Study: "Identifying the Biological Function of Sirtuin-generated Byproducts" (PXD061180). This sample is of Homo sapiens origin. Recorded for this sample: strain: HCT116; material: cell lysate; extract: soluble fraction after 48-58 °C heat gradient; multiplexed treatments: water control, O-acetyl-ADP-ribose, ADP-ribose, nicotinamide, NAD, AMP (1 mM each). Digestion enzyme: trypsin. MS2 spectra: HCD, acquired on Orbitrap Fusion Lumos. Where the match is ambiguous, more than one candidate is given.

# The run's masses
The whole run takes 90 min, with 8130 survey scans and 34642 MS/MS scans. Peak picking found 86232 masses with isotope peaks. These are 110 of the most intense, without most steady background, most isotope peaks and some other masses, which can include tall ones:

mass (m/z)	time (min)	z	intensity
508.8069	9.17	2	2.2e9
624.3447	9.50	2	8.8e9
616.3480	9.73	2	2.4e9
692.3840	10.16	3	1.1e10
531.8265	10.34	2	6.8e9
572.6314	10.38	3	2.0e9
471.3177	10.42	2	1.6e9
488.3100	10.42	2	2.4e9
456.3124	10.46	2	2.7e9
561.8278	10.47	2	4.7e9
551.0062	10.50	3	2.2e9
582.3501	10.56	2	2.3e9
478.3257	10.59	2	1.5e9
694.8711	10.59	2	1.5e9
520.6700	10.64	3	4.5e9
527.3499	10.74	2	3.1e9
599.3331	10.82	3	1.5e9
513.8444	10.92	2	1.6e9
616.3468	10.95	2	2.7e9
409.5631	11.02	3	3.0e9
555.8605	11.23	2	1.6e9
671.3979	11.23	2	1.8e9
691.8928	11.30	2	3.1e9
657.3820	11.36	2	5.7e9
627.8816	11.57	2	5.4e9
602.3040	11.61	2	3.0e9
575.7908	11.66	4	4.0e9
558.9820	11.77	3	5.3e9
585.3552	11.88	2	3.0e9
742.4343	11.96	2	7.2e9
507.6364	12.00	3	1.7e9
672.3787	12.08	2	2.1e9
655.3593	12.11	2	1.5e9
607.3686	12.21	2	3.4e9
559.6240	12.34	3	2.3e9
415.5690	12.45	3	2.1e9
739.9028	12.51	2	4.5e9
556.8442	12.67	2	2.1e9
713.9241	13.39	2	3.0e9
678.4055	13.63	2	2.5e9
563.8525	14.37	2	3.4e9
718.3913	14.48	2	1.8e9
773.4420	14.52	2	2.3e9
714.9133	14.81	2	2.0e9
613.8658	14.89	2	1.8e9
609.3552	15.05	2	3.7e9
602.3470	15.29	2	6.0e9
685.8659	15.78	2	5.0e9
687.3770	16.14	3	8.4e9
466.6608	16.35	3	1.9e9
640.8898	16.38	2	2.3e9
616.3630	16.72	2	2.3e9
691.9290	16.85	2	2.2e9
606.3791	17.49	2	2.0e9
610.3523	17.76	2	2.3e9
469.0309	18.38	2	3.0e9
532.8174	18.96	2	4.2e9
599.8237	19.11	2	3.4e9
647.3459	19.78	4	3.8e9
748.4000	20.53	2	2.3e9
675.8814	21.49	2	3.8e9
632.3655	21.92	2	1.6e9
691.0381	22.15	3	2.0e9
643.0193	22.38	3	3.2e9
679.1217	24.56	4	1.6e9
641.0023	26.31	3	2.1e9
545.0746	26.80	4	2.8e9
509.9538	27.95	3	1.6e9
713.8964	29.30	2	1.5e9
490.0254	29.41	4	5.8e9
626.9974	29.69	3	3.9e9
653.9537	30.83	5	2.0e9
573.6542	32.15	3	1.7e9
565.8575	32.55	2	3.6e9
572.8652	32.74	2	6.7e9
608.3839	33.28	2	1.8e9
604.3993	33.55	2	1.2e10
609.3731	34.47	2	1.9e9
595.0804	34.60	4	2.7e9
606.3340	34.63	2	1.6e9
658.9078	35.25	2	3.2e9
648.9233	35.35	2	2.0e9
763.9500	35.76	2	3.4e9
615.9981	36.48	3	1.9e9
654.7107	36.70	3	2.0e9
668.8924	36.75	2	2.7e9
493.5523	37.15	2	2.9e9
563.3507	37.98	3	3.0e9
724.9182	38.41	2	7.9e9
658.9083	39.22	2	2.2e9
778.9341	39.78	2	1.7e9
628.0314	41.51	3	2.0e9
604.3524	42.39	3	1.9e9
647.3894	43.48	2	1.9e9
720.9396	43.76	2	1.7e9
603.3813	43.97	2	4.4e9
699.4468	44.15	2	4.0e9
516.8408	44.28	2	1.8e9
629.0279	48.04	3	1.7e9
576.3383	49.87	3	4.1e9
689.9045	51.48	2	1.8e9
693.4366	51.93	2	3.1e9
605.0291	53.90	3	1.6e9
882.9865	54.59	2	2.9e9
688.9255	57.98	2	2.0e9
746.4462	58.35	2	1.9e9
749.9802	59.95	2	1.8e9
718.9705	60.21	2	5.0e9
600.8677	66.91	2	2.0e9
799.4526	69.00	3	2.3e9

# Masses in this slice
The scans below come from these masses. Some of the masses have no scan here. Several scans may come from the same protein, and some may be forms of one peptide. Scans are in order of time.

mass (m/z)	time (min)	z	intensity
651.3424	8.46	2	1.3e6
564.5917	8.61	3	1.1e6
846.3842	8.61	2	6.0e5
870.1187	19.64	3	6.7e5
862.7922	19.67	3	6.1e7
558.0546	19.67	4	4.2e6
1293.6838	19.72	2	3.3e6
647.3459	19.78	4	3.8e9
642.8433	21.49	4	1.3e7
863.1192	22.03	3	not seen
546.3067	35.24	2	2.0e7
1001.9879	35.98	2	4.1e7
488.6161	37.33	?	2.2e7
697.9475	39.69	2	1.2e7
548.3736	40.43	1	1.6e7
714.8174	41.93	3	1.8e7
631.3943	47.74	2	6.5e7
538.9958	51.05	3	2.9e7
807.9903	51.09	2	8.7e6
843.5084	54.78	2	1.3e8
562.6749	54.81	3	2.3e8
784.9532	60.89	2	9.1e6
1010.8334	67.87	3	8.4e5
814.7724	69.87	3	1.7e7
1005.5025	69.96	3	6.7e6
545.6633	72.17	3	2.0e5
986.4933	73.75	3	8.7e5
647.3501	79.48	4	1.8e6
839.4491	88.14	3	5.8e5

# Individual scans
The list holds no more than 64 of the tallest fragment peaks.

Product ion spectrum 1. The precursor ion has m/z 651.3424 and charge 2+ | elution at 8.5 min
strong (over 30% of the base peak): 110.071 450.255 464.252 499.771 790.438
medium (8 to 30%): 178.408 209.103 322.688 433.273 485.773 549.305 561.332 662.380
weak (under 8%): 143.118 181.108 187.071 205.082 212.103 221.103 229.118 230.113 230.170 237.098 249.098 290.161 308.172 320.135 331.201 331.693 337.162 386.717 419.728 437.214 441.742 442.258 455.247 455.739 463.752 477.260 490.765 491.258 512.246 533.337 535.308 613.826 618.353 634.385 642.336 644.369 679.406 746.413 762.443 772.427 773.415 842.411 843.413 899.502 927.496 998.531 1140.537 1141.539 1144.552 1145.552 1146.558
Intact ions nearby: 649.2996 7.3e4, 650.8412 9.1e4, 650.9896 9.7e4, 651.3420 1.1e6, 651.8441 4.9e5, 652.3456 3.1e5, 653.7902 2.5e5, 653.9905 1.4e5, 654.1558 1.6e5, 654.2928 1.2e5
Putative peptide: (tmtpro)-QQTQHAVEG
How sure: firm, 99%
From: Alpha-2-HS-glycoprotein (AHSG, P12763, Bos taurus), a common contaminant
Annotation: y2 at 205.082; y5 at 512.246; b1 at 433.273; b2 at 561.332; b3 at 662.380; b4 at 790.438; b5 at 927.496; b5^2+ at 464.252; b6 at 998.531; b6^2+ at 499.771; b7^2+ at 549.305; b8^2+ at 613.826; y2-18 at 187.071; b3-18 at 644.369; b4-18 at 772.427; b4-17 at 773.415; b5-18^2+ at 455.247; b5-17^2+ at 455.739; b6-18^2+ at 490.765; b6-17^2+ at 491.258; a2 at 533.337; a3 at 634.385; a4 at 762.443; a5 at 899.502; precursor-18^2+ at 642.336; int HA-28 at 181.108; int HA at 209.103; int QT-18 at 212.103; int VE at 229.118; int QT at 230.113; int HAV at 308.172; int QHA at 337.162; int HAVE at 437.214; immonium H at 110.071

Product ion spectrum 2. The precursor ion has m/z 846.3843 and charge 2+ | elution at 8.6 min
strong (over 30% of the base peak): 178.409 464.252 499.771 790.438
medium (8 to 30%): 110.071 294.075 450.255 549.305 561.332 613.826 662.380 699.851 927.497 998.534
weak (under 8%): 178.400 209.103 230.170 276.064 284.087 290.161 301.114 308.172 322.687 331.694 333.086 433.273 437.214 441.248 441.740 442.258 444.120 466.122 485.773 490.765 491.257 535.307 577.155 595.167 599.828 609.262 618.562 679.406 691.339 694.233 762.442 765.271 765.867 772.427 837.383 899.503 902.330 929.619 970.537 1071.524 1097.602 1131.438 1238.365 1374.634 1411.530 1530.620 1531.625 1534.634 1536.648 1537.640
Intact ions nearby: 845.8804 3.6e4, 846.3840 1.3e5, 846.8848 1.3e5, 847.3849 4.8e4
Against scan 1, this peptide measures about 390.08 Da heavier. Shared peaks include scan 1's b2, b3, b4, b5, b6, b6^2+, b7^2+ and b8^2+. Shifted by that mass: that scan's y2 to 595.167 (y5 here), y5 to 902.330 (y8 here).
Putative peptide: (tmtpro)-QQTQHAVEGDC(cam)D
How sure: firm, 99%
From: Alpha-2-HS-glycoprotein (AHSG, P12763, Bos taurus), a common contaminant
Annotation: y2 at 294.075; y4 at 466.122; y5 at 595.167; y6 at 694.233; y7 at 765.271; y8 at 902.330; y10 at 1131.438; b1 at 433.273; b2 at 561.332; b3 at 662.380; b4 at 790.438; b5 at 927.497; b6 at 998.534; b6^2+ at 499.771; b7 at 1097.602; b7^2+ at 549.305; b8^2+ at 613.826; b10^2+ at 699.851; y2-18 at 276.064; y5-18 at 577.155; b4-18 at 772.427; b6-18^2+ at 490.765; b6-17^2+ at 491.257; b10-17^2+ at 691.339; a4 at 762.442; a5 at 899.503; a6 at 970.537; precursor-18^2+ at 837.383; int HA at 209.103; int HAV at 308.172; int GDC(cam) at 333.086; int HAVE at 437.214; immonium H at 110.071

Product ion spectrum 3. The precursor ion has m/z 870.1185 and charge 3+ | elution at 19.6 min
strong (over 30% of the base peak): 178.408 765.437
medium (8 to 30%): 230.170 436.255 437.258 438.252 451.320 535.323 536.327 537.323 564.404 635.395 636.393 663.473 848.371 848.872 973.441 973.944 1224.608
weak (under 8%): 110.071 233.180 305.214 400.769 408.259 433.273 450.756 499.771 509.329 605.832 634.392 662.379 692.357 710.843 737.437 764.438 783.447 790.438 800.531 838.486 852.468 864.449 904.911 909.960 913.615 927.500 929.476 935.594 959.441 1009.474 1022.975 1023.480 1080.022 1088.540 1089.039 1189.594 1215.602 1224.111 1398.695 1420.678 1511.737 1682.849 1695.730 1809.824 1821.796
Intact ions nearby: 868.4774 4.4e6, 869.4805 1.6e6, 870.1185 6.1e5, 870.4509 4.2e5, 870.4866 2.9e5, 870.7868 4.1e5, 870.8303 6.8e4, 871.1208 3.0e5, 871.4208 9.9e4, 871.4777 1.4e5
Compared with scan 2, this peptide measures about 916.58 Da heavier. Recurring here: scan 2's b1, b3, b4, b5 and b6^2+. Shifted by that mass: that scan's y5 to 1511.737 (y10 here).
Putative peptide: (tmtpro)-QQTQHAVEGDC(cam)DIHVLK(tmtpro) with a sodium ion in place of a proton (+21.982 Da); the site is not settled
How sure: good, 90%
From: Alpha-2-HS-glycoprotein (AHSG, P12763, Bos taurus), a common contaminant
Annotation: y1 at 451.320; y2 at 564.404; y3 at 663.473; y4 at 800.531; y4^2+ at 400.769; y5 at 913.615; y10 at 1511.737; y13^2+ at 909.960; y16^2+ at 1088.540; b1 at 433.273; b3 at 662.379; b4 at 790.438; b5 at 927.500; b6^2+ at 499.771; b10 at 1420.678; b10^2+ at 710.843; b12 at 1695.730; b12^2+ at 848.371; b13^2+ at 904.911; b14^2+ at 973.441; b15^2+ at 1022.975; y16-17^2+ at 1080.022; precursor-17^3+ at 864.449; immonium H at 110.071; tag ion at 305.214; b12^2+ isotope at 848.872; b14^2+ isotope at 973.944; b15^2+ isotope at 1023.480; y16^2+ isotope at 1089.039

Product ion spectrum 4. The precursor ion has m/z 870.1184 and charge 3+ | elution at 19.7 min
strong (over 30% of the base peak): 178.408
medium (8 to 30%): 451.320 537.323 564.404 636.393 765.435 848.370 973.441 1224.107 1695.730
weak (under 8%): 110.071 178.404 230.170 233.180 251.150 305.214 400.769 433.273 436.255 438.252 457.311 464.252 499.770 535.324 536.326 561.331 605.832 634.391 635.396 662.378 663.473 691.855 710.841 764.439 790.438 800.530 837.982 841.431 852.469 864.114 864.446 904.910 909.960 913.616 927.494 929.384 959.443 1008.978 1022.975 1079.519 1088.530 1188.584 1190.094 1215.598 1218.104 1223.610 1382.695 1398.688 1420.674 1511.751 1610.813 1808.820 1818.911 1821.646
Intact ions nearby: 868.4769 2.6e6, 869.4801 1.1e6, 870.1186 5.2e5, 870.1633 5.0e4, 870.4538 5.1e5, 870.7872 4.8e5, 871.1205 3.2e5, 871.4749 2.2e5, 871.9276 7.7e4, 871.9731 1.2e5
Same precursor as scan 3 and at about the same time. Shared peaks include that scan's y1, y2, y3, y4, y4^2+, y5, y10 and y13^2+.
Putative peptide: (tmtpro)-QQTQHAVEGDC(cam)DIHVLK(tmtpro) with a sodium ion in place of a proton (+21.982 Da); the site is not settled
How sure: good, 90%
From: Alpha-2-HS-glycoprotein (AHSG, P12763, Bos taurus), a common contaminant
Annotation: y1 at 451.320; y2 at 564.404; y3 at 663.473; y4 at 800.530; y4^2+ at 400.769; y5 at 913.616; y5^2+ at 457.311; y9 at 1382.695; y9^2+ at 691.855; y10 at 1511.751; y11 at 1610.813; y12^2+ at 841.431; y13 at 1818.911; y13^2+ at 909.960; b1 at 433.273; b2 at 561.331; b3 at 662.378; b4 at 790.438; b5 at 927.494; b5^2+ at 464.252; b6^2+ at 499.770; b10 at 1420.674; b10^2+ at 710.841; b12 at 1695.730; b12^2+ at 848.370; b13 at 1808.820; b13^2+ at 904.910; b14^2+ at 973.441; b15^2+ at 1022.975; b16^2+ at 1079.519; precursor-18^3+ at 864.114; precursor-17^3+ at 864.446; int IH at 251.150; immonium H at 110.071; tag ion at 305.214

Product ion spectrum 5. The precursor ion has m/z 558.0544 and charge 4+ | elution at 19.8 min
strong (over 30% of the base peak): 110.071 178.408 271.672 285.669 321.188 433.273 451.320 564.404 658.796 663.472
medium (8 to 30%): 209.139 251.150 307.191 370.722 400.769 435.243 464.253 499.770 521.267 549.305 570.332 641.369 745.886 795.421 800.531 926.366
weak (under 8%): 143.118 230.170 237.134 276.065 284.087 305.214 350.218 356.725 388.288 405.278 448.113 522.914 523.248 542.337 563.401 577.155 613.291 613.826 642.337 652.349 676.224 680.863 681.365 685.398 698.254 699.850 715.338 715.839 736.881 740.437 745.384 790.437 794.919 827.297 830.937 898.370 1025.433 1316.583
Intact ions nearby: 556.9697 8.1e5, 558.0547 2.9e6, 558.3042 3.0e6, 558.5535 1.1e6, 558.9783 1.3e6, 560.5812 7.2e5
Relative to scan 4, this peptide measures about 379.14 Da lighter. Recurring here: that scan's b1, y1, y2, y3, y4 and y4^2+. Shifted by that mass, divided by the ion's charge: scan 4's b10^2+ to 521.267 (b7^2+ here), b12 to 1316.583 (b9 here), b12^2+ to 658.796 (b9^2+ here), b13^2+ to 715.338 (b10^2+ here).
Putative peptide: (tmtpro)-QHAVEGDC(cam)DIHVLK(tmtpro)
How sure: firm, 99%
From: Alpha-2-HS-glycoprotein (AHSG, P12763, Bos taurus), a common contaminant
Annotation: y1 at 451.320; y2 at 564.404; y3 at 663.472; y4 at 800.531; y4^2+ at 400.769; y8^2+ at 652.349; y9^2+ at 680.863; y10^2+ at 745.384; y11^2+ at 794.919; b1 at 433.273; b2 at 570.332; b2^2+ at 285.669; b3 at 641.369; b3^2+ at 321.188; b4 at 740.437; b4^2+ at 370.722; b5^2+ at 435.243; b7^2+ at 521.267; b9 at 1316.583; b9^2+ at 658.796; b10^2+ at 715.338; b11^3+ at 522.914; a1 at 405.278; a2 at 542.337; int HV-28 at 209.139; int HV at 237.134; int IH at 251.150; int DC(cam) at 276.065; int IHV at 350.218; int GDC(cam)D at 448.113; immonium H at 110.071; tag ion at 305.214; b11^3+ isotope at 523.248; y9^2+ isotope at 681.365; b10^2+ isotope at 715.839; y10^2+ isotope at 745.886; y11^2+ isotope at 795.421

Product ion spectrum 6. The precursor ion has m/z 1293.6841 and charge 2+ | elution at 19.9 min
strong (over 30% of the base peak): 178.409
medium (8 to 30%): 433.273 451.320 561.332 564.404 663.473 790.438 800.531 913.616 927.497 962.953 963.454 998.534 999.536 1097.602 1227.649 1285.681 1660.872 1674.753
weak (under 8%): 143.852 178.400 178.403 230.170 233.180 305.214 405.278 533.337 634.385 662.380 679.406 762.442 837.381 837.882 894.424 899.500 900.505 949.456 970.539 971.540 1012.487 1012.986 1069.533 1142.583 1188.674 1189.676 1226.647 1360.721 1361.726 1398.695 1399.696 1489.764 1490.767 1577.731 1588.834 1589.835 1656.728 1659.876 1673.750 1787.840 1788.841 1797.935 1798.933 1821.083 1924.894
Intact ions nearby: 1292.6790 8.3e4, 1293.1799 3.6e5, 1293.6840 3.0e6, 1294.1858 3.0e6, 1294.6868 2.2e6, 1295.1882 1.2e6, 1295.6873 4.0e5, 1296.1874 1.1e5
Compared with scan 4, this peptide measures about 21.98 Da lighter. Recurring here: that scan's b3, b4, b5, y1, y2, y3, y4 and y5. Shifted by that mass, divided by the ion's charge: scan 4's b10 to 1398.695, b12 to 1673.750, b12^2+ to 837.381, y9 to 1360.721, y10 to 1489.764.
Putative peptide: (tmtpro)-QQTQHAVEGDC(cam)DIHVLK(tmtpro)
How sure: firm, 99%
From: Alpha-2-HS-glycoprotein (AHSG, P12763, Bos taurus), a common contaminant
Annotation: y1 at 451.320; y2 at 564.404; y3 at 663.473; y4 at 800.531; y5 at 913.616; y7 at 1188.674; y9 at 1360.721; y10 at 1489.764; y11 at 1588.834; y12 at 1659.876; b1 at 433.273; b2 at 561.332; b3 at 662.380; b4 at 790.438; b5 at 927.497; b6 at 998.534; b7 at 1097.602; b8 at 1226.647; b10 at 1398.695; b12 at 1673.750; b12^2+ at 837.381; y8-18 at 1285.681; b12-17 at 1656.728; a1 at 405.278; a2 at 533.337; a3 at 634.385; a4 at 762.442; a5 at 899.500; a6 at 970.539; tag ion at 305.214; a5 isotope at 900.505; a6 isotope at 971.540; b6 isotope at 999.536; y7 isotope at 1189.676; b10 isotope at 1399.696; y10 isotope at 1490.767

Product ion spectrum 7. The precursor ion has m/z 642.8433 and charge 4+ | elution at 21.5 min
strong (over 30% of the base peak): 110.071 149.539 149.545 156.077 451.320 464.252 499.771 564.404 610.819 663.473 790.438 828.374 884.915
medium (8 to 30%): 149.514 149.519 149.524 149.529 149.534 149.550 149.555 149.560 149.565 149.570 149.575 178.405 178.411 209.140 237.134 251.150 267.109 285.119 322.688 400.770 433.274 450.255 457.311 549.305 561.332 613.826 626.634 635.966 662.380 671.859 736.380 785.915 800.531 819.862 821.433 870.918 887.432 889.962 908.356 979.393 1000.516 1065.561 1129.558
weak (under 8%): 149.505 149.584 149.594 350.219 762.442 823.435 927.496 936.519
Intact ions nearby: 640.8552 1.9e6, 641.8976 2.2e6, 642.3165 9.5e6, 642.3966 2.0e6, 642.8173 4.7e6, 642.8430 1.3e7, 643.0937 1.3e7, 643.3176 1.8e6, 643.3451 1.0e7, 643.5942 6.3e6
Putative peptide: (tmtpro)-QQTQHAVEGD(-h2o)C(cam)DIHVLK(tmtpro)
How sure: tentative, 45%
Other possibilities: (tmtpro)-QQTQHAVEGDC(cam)D(-h2o)IHVLK(tmtpro) - tentative, 45%
From: Alpha-2-HS-glycoprotein (AHSG, P12763, Bos taurus), a common contaminant
Annotation, assuming the first: y1 at 451.320; y2 at 564.404; y3 at 663.473; y4 at 800.531; y4^2+ at 400.770; y5^2+ at 457.311; y9^2+ at 671.859; y10^2+ at 736.380; y11^2+ at 785.915; y12^2+ at 821.433; y13^2+ at 889.962; b1 at 433.274; b2 at 561.332; b3 at 662.380; b4 at 790.438; b5 at 927.496; b5^2+ at 464.252; b6^2+ at 499.771; b7^2+ at 549.305; b8^2+ at 613.826; b12^2+ at 828.374; b13^2+ at 884.915; b14^3+ at 635.966; b12-17^2+ at 819.862; a4 at 762.442; int HV-28 at 209.140; int HV at 237.134; int IH at 251.150; int IHV at 350.219; immonium H at 110.071

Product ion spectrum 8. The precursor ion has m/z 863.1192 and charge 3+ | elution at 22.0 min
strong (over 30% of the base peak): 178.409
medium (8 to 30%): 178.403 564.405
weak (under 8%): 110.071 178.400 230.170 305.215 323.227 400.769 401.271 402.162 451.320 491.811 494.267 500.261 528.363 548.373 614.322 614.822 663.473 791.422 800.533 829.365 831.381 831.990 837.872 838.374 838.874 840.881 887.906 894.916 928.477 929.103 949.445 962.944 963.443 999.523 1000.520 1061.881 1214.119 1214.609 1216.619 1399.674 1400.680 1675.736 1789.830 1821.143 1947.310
Putative peptide: (tmtpro)-QQTQ(deam)HAVEGDC(cam)DIHVLK(tmtpro)
How sure: tentative, 45%
Other possibilities: (tmtpro)-QQ(deam)TQHAVEGDC(cam)DIHVLK(tmtpro) - speculative, 35%; (tmtpro)-Q(deam)QTQHAVEGDC(cam)DIHVLK(tmtpro) - speculative, 15%
From: Alpha-2-HS-glycoprotein (AHSG, P12763, Bos taurus), a common contaminant
Annotation, assuming the first: y1 at 451.320; y2 at 564.405; y3 at 663.473; y4 at 800.533; y4^2+ at 400.769; b4 at 791.422; b5 at 928.477; b6 at 999.523; b6^2+ at 500.261; b8^2+ at 614.322; b10 at 1399.674; b12^2+ at 837.872; b14^2+ at 962.944; b12-17^2+ at 829.365; immonium H at 110.071; tag ion at 305.215; b8^2+ isotope at 614.822; b12^2+ isotope at 838.374; b12^2+ 2nd isotope at 838.874; b6 isotope at 1000.520; b10 isotope at 1400.680

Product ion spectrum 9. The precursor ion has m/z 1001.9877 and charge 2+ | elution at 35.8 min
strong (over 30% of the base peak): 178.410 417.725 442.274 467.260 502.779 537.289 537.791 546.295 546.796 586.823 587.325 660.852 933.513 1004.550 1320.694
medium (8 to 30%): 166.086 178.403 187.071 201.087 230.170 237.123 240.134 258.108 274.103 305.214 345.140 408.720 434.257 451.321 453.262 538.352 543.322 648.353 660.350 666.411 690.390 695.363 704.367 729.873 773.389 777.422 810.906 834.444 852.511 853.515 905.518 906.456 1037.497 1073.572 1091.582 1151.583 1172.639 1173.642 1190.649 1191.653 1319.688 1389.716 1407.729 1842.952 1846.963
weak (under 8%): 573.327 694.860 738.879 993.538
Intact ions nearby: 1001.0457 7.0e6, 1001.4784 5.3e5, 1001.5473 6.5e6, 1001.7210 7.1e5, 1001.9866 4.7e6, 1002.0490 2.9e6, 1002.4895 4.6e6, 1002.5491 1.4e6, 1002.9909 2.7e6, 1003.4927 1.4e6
Putative peptide: (tmtpro)-HTFSGVASVESSSGEAF
How sure: firm, 99%
From: Alpha-2-HS-glycoprotein (AHSG, P12763, Bos taurus), a common contaminant
Annotation: y1 at 166.086; y2 at 237.123; b1 at 442.274; b2 at 543.322; b3 at 690.390; b4 at 777.422; b5 at 834.444; b6 at 933.513; b7 at 1004.550; b8 at 1091.582; b8^2+ at 546.295; b9 at 1190.649; b10 at 1319.688; b10^2+ at 660.350; b8-18 at 1073.572; b8-18^2+ at 537.289; b9-18 at 1172.639; b9-18^2+ at 586.823; b11-18^2+ at 694.860; a6 at 905.518; int GEA at 258.108; int SGE at 274.103; int SGEA at 345.140; tag ion at 305.214; b8-18^2+ isotope at 537.791; b8^2+ isotope at 546.796; b9-18^2+ isotope at 587.325; b9-18 isotope at 1173.642; b10 isotope at 1320.694

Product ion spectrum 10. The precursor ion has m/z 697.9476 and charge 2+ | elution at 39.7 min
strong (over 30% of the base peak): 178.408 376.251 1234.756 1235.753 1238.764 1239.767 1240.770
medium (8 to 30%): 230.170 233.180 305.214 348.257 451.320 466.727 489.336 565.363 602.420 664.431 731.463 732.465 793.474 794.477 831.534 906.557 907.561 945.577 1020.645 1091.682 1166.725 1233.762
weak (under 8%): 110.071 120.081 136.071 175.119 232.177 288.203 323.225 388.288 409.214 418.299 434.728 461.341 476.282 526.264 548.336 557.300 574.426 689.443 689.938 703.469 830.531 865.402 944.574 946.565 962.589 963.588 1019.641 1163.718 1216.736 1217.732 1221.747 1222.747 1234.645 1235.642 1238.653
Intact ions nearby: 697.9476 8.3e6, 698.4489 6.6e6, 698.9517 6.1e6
Putative peptide: (tmtpro)-ALLEVNK(tmtpro)
How sure: firm, 99%
From: Mesothelin (MSLN, Q13421)
Annotation: y1 at 451.320; y2 at 565.363; y3 at 664.431; y4 at 793.474; y5 at 906.557; y6 at 1019.641; b1 at 376.251; b2 at 489.336; b3 at 602.420; b4 at 731.463; b5 at 830.531; b6 at 944.574; y2-17 at 548.336; a1 at 348.257; a2 at 461.341; a3 at 574.426; a4 at 703.469; tag ion at 305.214

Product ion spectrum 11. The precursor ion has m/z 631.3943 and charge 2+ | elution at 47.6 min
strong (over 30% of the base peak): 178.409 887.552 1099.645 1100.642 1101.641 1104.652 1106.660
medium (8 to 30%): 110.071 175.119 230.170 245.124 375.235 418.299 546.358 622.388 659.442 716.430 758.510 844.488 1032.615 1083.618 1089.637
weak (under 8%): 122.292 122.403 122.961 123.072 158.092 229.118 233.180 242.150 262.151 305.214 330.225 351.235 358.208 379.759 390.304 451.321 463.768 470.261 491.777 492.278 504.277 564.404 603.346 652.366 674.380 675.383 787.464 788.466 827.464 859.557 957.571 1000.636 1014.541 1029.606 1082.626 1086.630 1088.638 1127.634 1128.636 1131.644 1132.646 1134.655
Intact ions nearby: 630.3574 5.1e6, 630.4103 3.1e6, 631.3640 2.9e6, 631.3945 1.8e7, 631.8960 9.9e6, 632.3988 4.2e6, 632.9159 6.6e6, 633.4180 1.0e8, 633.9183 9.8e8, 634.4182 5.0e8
Putative peptide: (tmtpro)-LQLVEISR
How sure: firm, 99%
From: Alpha-2-HS-glycoprotein (AHSG, P12763, Bos taurus), a common contaminant
Annotation: y1 at 175.119; y2 at 262.151; y3 at 375.235; y4 at 504.277; y5 at 603.346; y6 at 716.430; y7 at 844.488; b1 at 418.299; b2 at 546.358; b3 at 659.442; b4 at 758.510; b5 at 887.552; b6 at 1000.636; y1-17 at 158.092; y2-17 at 245.124; y3-17 at 358.208; y7-17 at 827.464; a1 at 390.304; a5 at 859.557; precursor-18^2+ at 622.388; int QLVE at 470.261; tag ion at 305.214

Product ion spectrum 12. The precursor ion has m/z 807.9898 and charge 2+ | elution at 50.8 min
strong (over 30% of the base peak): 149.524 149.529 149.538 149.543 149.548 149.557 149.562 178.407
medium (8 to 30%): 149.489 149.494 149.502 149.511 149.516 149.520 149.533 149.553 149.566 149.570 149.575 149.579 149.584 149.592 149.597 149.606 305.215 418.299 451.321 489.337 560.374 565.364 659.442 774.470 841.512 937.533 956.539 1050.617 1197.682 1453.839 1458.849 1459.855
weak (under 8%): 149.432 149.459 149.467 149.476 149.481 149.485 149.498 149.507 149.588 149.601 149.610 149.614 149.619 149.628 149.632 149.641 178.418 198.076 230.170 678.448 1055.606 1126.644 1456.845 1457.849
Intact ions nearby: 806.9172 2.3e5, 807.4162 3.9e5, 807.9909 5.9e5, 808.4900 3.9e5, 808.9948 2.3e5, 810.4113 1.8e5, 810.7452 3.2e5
Putative peptide: (tmtpro)-LAAVDYINK(tmtpro)
How sure: firm, 99%
From: Alpha-2-HS-glycoprotein (AHSG, P12763, Bos taurus), a common contaminant
Annotation: y1 at 451.321; y2 at 565.364; y3 at 678.448; y4 at 841.512; y5 at 956.539; y6 at 1055.606; y7 at 1126.644; y8 at 1197.682; b1 at 418.299; b2 at 489.337; b3 at 560.374; b4 at 659.442; b5 at 774.470; b6 at 937.533; b7 at 1050.617; tag ion at 305.215

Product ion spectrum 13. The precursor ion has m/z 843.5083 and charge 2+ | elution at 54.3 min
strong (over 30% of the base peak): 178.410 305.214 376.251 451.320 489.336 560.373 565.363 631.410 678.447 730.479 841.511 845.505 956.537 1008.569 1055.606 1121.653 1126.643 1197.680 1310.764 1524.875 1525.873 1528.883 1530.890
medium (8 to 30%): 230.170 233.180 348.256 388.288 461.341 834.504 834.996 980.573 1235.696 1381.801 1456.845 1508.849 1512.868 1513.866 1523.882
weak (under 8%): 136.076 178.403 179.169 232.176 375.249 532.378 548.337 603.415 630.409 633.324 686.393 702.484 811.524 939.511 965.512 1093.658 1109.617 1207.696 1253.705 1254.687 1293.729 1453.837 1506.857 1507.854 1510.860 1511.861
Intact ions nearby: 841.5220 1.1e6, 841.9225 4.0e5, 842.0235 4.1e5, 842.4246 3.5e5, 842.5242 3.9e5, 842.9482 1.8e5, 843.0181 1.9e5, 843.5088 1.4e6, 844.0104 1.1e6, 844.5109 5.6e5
Relative to scan 12, this peptide measures about 71.04 Da heavier. Recurring here: scan 12's y1, y2, y3, y4, y5, y6, y7 and y8. Shifted by that mass: scan 12's b1 to 489.336 (b2 here), b2 to 560.373 (b3 here), b3 to 631.410 (b4 here), b4 to 730.479 (b5 here), b5 to 845.505 (b6 here).
Putative peptide: (tmtpro)-ALAAVDYINK(tmtpro)
How sure: firm, 99%
From: Alpha-2-HS-glycoprotein (AHSG, P12763, Bos taurus), a common contaminant
Annotation: y1 at 451.320; y2 at 565.363; y3 at 678.447; y4 at 841.511; y5 at 956.537; y6 at 1055.606; y7 at 1126.643; y8 at 1197.680; y9 at 1310.764; b1 at 376.251; b2 at 489.336; b3 at 560.373; b4 at 631.410; b5 at 730.479; b6 at 845.505; b7 at 1008.569; b8 at 1121.653; b9 at 1235.696; y2-17 at 548.337; y5-17 at 939.511; y7-17 at 1109.617; y9-17 at 1293.729; a1 at 348.256; a2 at 461.341; a3 at 532.378; a4 at 603.415; a5 at 702.484; a7 at 980.573; a8 at 1093.658; a9 at 1207.696; precursor-18^2+ at 834.504; precursor-17^2+ at 834.996; immonium Y at 136.076; tag ion at 305.214

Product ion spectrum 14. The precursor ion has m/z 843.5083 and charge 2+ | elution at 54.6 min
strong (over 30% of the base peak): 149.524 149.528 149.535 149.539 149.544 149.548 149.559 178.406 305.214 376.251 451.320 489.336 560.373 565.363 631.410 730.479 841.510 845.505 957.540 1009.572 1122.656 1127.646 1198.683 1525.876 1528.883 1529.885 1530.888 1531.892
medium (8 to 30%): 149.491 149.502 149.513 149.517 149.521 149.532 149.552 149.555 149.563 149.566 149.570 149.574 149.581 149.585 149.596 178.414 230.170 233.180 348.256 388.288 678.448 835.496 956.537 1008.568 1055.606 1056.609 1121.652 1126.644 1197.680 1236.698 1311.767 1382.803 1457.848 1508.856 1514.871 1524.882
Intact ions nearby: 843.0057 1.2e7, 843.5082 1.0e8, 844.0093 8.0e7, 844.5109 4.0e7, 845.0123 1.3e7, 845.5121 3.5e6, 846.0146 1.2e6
The same precursor as scan 13 and at about the same time. The peaks in common include that scan's y1, y2, y3, y4, y5, y6, y7 and y8.
Putative peptide: (tmtpro)-ALAAVDYINK(tmtpro)
How sure: firm, 99%
From: Alpha-2-HS-glycoprotein (AHSG, P12763, Bos taurus), a common contaminant
Annotation: y1 at 451.320; y2 at 565.363; y3 at 678.448; y4 at 841.510; y5 at 956.537; y6 at 1055.606; y7 at 1126.644; y8 at 1197.680; b1 at 376.251; b2 at 489.336; b3 at 560.373; b4 at 631.410; b5 at 730.479; b6 at 845.505; b7 at 1008.568; b8 at 1121.652; a1 at 348.256; tag ion at 305.214; y5 isotope at 957.540; y6 isotope at 1056.609

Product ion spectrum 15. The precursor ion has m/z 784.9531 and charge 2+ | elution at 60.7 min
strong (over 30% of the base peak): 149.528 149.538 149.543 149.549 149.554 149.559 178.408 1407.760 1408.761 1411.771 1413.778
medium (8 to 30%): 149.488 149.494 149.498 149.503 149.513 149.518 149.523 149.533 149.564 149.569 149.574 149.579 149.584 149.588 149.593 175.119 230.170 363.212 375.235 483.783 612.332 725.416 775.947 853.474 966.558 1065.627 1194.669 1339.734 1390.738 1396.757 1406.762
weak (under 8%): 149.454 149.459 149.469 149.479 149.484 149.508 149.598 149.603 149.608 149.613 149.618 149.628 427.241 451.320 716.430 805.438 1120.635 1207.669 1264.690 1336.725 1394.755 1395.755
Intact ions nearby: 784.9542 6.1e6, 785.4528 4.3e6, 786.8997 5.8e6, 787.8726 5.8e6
Against scan 11, this peptide measures about 307.12 Da heavier. Recurring here: that scan's y1, y3 and y6. Moved by the same mass: that scan's b1 to 725.416 (b4 here), b2 to 853.474 (b5 here), b3 to 966.558 (b6 here), b4 to 1065.627 (b7 here), b5 to 1194.669 (b8 here).
Putative peptide: (tmtpro)-GSYLQLVEISR
How sure: good, 90%
From: Alpha-2-HS-glycoprotein (AHSG, P12763, Bos taurus), a common contaminant
Annotation: y1 at 175.119; y3 at 375.235; y6 at 716.430; y9 at 1120.635; y10 at 1207.669; b3 at 612.332; b4 at 725.416; b5 at 853.474; b6 at 966.558; b7 at 1065.627; b8 at 1194.669; precursor-18^2+ at 775.947

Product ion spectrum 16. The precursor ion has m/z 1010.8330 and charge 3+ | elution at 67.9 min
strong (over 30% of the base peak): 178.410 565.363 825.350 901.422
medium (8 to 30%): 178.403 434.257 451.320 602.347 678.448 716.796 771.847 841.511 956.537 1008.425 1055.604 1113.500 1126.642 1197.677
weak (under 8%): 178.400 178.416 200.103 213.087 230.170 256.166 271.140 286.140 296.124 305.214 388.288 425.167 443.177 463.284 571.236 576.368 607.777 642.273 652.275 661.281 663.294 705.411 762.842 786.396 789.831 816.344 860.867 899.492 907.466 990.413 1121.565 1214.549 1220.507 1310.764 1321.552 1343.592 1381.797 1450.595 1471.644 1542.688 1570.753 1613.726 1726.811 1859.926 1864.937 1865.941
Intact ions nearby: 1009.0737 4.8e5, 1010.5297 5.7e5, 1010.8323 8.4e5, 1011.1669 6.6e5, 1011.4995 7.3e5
Putative peptide: (tmtpro)-EP(ox)AC(cam)DDPDTEQAALAAVDYINK(tmtpro)
How sure: speculative, 30%
From: Alpha-2-HS-glycoprotein (AHSG, P12763, Bos taurus), a common contaminant, if the peptide is right
Annotation: y1 at 451.320; y2 at 565.363; y3 at 678.448; y4 at 841.511; y5 at 956.537; y6 at 1055.604; y7 at 1126.642; y8 at 1197.677; y9 at 1310.764; y10 at 1381.797; b1 at 434.257; b6 at 1008.425; b8 at 1220.507; b9 at 1321.552; b10 at 1450.595; b6-18 at 990.413; int AAL at 256.166; int QAA at 271.140; int AVD at 286.140; int PDTE at 443.177; int PDTEQ at 571.236; int PDTEQA at 642.273; tag ion at 305.214

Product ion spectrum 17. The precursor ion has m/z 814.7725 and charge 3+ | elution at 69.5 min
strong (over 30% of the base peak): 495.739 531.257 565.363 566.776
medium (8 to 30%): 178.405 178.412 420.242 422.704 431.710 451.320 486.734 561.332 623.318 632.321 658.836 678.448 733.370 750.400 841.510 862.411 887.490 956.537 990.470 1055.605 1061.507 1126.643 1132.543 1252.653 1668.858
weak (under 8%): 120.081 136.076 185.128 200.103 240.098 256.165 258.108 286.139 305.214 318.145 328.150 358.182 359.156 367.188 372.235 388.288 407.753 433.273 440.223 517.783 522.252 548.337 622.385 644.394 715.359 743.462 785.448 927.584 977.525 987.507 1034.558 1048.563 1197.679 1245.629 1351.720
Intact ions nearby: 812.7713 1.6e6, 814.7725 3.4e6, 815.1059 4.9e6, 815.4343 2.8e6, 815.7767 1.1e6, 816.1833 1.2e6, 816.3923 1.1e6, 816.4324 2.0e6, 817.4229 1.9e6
Compared with scan 13, the neutral mass is about 756.29 Da heavier. The peaks in common include that scan's y1, y2, y3, y4, y5, y6, y7 and y8. Shifted by that mass: scan 13's b1 to 1132.543 (b8 here), b2 to 1245.629 (b9 here).
Putative peptide: (tmtpro)-DPDTEQAALAAVDYINK(tmtpro)
How sure: firm, 99%
From: Alpha-2-HS-glycoprotein (AHSG, P12763, Bos taurus), a common contaminant
Annotation: y1 at 451.320; y2 at 565.363; y3 at 678.448; y4 at 841.510; y5 at 956.537; y6 at 1055.605; y7 at 1126.643; y8 at 1197.679; b1 at 420.242; b3 at 632.321; b4 at 733.370; b5 at 862.411; b6 at 990.470; b7 at 1061.507; b8 at 1132.543; b9 at 1245.629; y2-17 at 548.337; b4-18 at 715.359; int AAL at 256.165; int AVD at 286.139; int TEQ at 359.156; immonium Y at 136.076; tag ion at 305.214

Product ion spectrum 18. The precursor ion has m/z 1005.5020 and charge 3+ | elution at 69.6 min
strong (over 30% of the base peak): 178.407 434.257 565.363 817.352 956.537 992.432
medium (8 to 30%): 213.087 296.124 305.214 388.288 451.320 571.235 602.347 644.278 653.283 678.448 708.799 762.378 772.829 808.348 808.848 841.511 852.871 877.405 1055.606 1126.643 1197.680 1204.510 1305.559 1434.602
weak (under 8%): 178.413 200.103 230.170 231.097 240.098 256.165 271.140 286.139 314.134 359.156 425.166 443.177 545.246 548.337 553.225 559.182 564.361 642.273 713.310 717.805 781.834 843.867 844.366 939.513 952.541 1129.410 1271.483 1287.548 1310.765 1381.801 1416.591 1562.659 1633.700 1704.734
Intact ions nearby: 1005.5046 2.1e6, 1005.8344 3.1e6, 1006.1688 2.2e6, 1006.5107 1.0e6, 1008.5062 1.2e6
Compared with scan 17, the neutral mass is about 572.19 Da heavier. Shared peaks include scan 17's y1, y2, y3, y4, y5, y6, y7 and y8. Shifted by that mass: that scan's b1 to 992.432 (b6 here), b3 to 1204.510 (b8 here), b4 to 1305.559 (b9 here), b5 to 1434.602 (b10 here), b6 to 1562.659 (b11 here).
Putative peptide: (tmtpro)-EPAC(cam)DDPDTEQAALAAVDYINK(tmtpro)
How sure: firm, 99%
From: Alpha-2-HS-glycoprotein (AHSG, P12763, Bos taurus), a common contaminant
Annotation: y1 at 451.320; y2 at 565.363; y3 at 678.448; y4 at 841.511; y5 at 956.537; y6 at 1055.606; y7 at 1126.643; y8 at 1197.680; y9 at 1310.765; y10 at 1381.801; b1 at 434.257; b3 at 602.347; b4 at 762.378; b5 at 877.405; b6 at 992.432; b8 at 1204.510; b9 at 1305.559; b10 at 1434.602; b11 at 1562.659; b12 at 1633.700; b13 at 1704.734; y2-17 at 548.337; y5-17 at 939.513; b9-18 at 1287.548; b10-18 at 1416.591; int QA at 200.103; int DP at 213.087; int TE at 231.097; int AAL at 256.165; int QAA at 271.140; int AVD at 286.139; int PDT-18 at 296.124; int PDT at 314.134; int TEQ at 359.156; int PDTE at 443.177; int PAC(cam)DD at 559.182; int PDTEQ at 571.235; int PDTEQA at 642.273; tag ion at 305.214

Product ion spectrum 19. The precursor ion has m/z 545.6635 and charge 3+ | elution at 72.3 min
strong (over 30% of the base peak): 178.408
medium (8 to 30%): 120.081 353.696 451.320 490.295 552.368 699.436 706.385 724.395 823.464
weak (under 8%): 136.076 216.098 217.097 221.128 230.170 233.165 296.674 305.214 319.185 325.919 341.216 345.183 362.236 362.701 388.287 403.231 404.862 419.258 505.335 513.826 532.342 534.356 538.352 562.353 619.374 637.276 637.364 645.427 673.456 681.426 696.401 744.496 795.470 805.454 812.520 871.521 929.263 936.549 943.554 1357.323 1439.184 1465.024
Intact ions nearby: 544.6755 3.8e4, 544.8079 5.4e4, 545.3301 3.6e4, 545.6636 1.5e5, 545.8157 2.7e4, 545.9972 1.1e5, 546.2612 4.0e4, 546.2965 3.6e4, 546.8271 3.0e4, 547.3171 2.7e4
Putative peptide: (tmtpro)-GQFSVLFTK(tmtpro)
How sure: firm, 99%
From: Alpha-2-HS-glycoprotein (AHSG, P12763, Bos taurus), a common contaminant
Annotation: y1 at 451.320; y2 at 552.368; y3 at 699.436; y4 at 812.520; b1 at 362.236; b2 at 490.295; b3 at 637.364; b4 at 724.395; b5 at 823.464; b6 at 936.549; y2-18 at 534.356; y3-18 at 681.426; y3-18^2+ at 341.216; b4-18 at 706.385; b5-18 at 805.454; a4 at 696.401; a5 at 795.470; immonium F at 120.081; tag ion at 305.214

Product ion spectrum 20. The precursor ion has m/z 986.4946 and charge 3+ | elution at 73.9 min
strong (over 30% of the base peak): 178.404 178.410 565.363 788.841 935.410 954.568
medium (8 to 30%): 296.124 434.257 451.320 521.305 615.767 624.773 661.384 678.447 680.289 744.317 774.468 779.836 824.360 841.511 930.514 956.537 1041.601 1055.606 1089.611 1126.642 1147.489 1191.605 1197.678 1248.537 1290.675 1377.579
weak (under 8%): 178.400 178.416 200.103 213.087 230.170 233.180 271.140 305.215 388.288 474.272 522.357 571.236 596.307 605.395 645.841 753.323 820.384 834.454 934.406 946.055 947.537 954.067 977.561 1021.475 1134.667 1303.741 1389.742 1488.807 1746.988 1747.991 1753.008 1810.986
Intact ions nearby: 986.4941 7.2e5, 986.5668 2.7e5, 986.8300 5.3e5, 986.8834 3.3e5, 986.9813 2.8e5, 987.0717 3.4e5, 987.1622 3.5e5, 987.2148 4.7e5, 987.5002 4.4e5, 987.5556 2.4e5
Relative to scan 18, this peptide measures about 57.02 Da lighter. The peaks in common include that scan's y1, y2, y3, y4, y5, y6, y7 and y8. Moved by the same mass: that scan's b5 to 820.384, b6 to 935.410, b8 to 1147.489, b9 to 1248.537, b10 to 1377.579.
Putative peptide: (tmtpro)-EPACDDPDTEQAALAAVDYINK(tmtpro)
How sure: firm, 99%
From: Alpha-2-HS-glycoprotein (AHSG, P12763, Bos taurus), a common contaminant
Annotation: y1 at 451.320; y2 at 565.363; y3 at 678.447; y4 at 841.511; y5 at 956.537; y6 at 1055.606; y7 at 1126.642; y8 at 1197.678; y14 at 1810.986; b1 at 434.257; b5 at 820.384; b6 at 935.410; b8 at 1147.489; b9 at 1248.537; b10 at 1377.579; int QAA at 271.140; int PDTEQ at 571.236; tag ion at 305.215

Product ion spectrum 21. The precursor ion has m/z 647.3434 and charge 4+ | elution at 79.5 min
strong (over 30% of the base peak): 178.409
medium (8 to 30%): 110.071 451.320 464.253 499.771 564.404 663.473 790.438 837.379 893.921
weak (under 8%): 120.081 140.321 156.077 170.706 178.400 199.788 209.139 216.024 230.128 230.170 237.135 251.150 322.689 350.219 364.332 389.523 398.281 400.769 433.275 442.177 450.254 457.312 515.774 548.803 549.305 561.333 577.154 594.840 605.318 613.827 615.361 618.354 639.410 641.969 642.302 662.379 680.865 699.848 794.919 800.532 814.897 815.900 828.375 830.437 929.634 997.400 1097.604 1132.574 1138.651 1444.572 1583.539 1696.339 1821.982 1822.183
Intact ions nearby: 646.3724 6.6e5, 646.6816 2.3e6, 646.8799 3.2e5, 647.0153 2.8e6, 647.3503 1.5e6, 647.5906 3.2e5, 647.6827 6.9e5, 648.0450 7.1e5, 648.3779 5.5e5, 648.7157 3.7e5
Same neutral mass as scan 6, in a different charge state, but 60 min later. Shared peaks include scan 6's b3, b4, b7, b12^2+, y1, y2, y3 and y4.
Putative peptide: (tmtpro)-QQTQHAVEGDC(cam)DIHVLK(tmtpro)
How sure: firm, 99%
From: Alpha-2-HS-glycoprotein (AHSG, P12763, Bos taurus), a common contaminant
Annotation: y1 at 451.320; y2 at 564.404; y3 at 663.473; y4 at 800.532; y4^2+ at 400.769; y5^2+ at 457.312; y7^2+ at 594.840; y9^2+ at 680.865; y11^2+ at 794.919; y12^2+ at 830.437; b1 at 433.275; b2 at 561.333; b3 at 662.379; b4 at 790.438; b5^2+ at 464.253; b6^2+ at 499.771; b7 at 1097.604; b7^2+ at 549.305; b8^2+ at 613.827; b10^2+ at 699.848; b12^2+ at 837.379; b13^2+ at 893.921; b14^3+ at 641.969; b8-17^2+ at 605.318; b12-18^2+ at 828.375; int HV-28 at 209.139; int HV at 237.135; int IH at 251.150; int IHV at 350.219; immonium H at 110.071; b14^3+ isotope at 642.302

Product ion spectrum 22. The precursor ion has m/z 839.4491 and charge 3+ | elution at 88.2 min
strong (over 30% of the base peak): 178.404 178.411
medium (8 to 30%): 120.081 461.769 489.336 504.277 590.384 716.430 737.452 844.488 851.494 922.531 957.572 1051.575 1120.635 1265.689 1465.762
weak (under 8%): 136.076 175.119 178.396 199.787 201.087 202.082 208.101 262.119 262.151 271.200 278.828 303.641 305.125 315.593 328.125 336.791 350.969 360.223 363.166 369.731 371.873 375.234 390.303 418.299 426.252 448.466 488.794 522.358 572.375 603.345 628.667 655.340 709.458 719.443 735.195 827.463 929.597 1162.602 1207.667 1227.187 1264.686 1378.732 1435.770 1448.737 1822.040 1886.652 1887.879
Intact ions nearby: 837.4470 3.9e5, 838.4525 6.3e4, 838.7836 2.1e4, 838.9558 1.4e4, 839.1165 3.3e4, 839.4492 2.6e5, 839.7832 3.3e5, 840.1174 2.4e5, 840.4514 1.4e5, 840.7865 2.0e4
Compared with scan 15, this peptide measures about 947.43 Da heavier. Shared peaks include that scan's y1, y3, y6, y9 and y10.
Putative peptide: (tmtpro)-LATFNAESNGSYLQLVEISR
How sure: firm, 99%
From: Alpha-2-HS-glycoprotein (AHSG, P12763, Bos taurus), a common contaminant
Annotation: y1 at 175.119; y2 at 262.151; y3 at 375.234; y4 at 504.277; y5 at 603.345; y6 at 716.430; y7 at 844.488; y8 at 957.572; y9 at 1120.635; y10 at 1207.667; y11 at 1264.686; y12 at 1378.732; y13 at 1465.762; b1 at 418.299; b2 at 489.336; b3 at 590.384; b4 at 737.452; b5 at 851.494; b6 at 922.531; b7 at 1051.575; y7-17 at 827.463; y13-17 at 1448.737; b3-18 at 572.375; b4-18 at 719.443; a1 at 390.303; a4 at 709.458; int AE at 201.087; int SN at 202.082; int FN at 262.119; int TFN at 363.166; immonium F at 120.081; immonium Y at 136.076

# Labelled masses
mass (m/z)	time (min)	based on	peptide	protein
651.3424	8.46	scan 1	(tmtpro)-QQTQHAVEG	AHSG of Bos taurus, a contaminant
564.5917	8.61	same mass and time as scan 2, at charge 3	(tmtpro)-QQTQHAVEGDC(cam)D	AHSG of Bos taurus, a contaminant
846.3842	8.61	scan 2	(tmtpro)-QQTQHAVEGDC(cam)D	AHSG of Bos taurus, a contaminant
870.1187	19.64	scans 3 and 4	(tmtpro)-QQTQHAVEGDC(cam)DIHVLK(tmtpro) and a sodium ion in place of a proton (+21.982 Da), position not fixed by the fragments	AHSG of Bos taurus, a contaminant
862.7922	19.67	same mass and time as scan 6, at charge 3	(tmtpro)-QQTQHAVEGDC(cam)DIHVLK(tmtpro)	AHSG of Bos taurus, a contaminant
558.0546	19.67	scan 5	(tmtpro)-QHAVEGDC(cam)DIHVLK(tmtpro)	AHSG of Bos taurus, a contaminant
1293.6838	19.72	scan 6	(tmtpro)-QQTQHAVEGDC(cam)DIHVLK(tmtpro)	AHSG of Bos taurus, a contaminant
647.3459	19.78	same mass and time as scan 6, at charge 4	(tmtpro)-QQTQHAVEGDC(cam)DIHVLK(tmtpro)	AHSG of Bos taurus, a contaminant
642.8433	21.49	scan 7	(tmtpro)-QQTQHAVEGD(-h2o)C(cam)DIHVLK(tmtpro) (site uncertain)	AHSG of Bos taurus, a contaminant
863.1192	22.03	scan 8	(tmtpro)-QQTQ(deam)HAVEGDC(cam)DIHVLK(tmtpro) (site uncertain)	AHSG of Bos taurus, a contaminant
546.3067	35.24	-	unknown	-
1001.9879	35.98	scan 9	(tmtpro)-HTFSGVASVESSSGEAF	AHSG of Bos taurus, a contaminant
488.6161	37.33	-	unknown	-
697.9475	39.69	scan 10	(tmtpro)-ALLEVNK(tmtpro)	MSLN
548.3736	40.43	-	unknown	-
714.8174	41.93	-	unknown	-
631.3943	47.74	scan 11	(tmtpro)-LQLVEISR	AHSG of Bos taurus, a contaminant
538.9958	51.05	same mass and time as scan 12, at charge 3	(tmtpro)-LAAVDYINK(tmtpro)	AHSG of Bos taurus, a contaminant
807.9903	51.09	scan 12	(tmtpro)-LAAVDYINK(tmtpro)	AHSG of Bos taurus, a contaminant
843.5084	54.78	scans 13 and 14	(tmtpro)-ALAAVDYINK(tmtpro)	AHSG of Bos taurus, a contaminant
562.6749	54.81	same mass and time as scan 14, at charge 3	(tmtpro)-ALAAVDYINK(tmtpro)	AHSG of Bos taurus, a contaminant
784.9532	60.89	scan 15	(tmtpro)-GSYLQLVEISR	AHSG of Bos taurus, a contaminant
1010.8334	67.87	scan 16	(tmtpro)-EP(ox)AC(cam)DDPDTEQAALAAVDYINK(tmtpro) (only a guess)	AHSG of Bos taurus, a contaminant, if the peptide is right
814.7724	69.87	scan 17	(tmtpro)-DPDTEQAALAAVDYINK(tmtpro)	AHSG of Bos taurus, a contaminant
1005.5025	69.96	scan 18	(tmtpro)-EPAC(cam)DDPDTEQAALAAVDYINK(tmtpro)	AHSG of Bos taurus, a contaminant
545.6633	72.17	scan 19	(tmtpro)-GQFSVLFTK(tmtpro)	AHSG of Bos taurus, a contaminant
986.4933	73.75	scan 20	(tmtpro)-EPACDDPDTEQAALAAVDYINK(tmtpro)	AHSG of Bos taurus, a contaminant
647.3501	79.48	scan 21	(tmtpro)-QQTQHAVEGDC(cam)DIHVLK(tmtpro)	AHSG of Bos taurus, a contaminant
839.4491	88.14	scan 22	(tmtpro)-LATFNAESNGSYLQLVEISR	AHSG of Bos taurus, a contaminant

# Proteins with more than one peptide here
- Scans 1, 2, 3, 4, 5, 6, 7, 8, 9, 11, 12, 13, 14, 15, 17, 18, 19, 20, 21 and 22: 13 peptides of Alpha-2-HS-glycoprotein (AHSG, P12763, Bos taurus), a common contaminant. These scans cover residues 29-50, 104-120, 123-131, 168-187 and 313-329 of its 359 residues. Scan 16 may belong here too.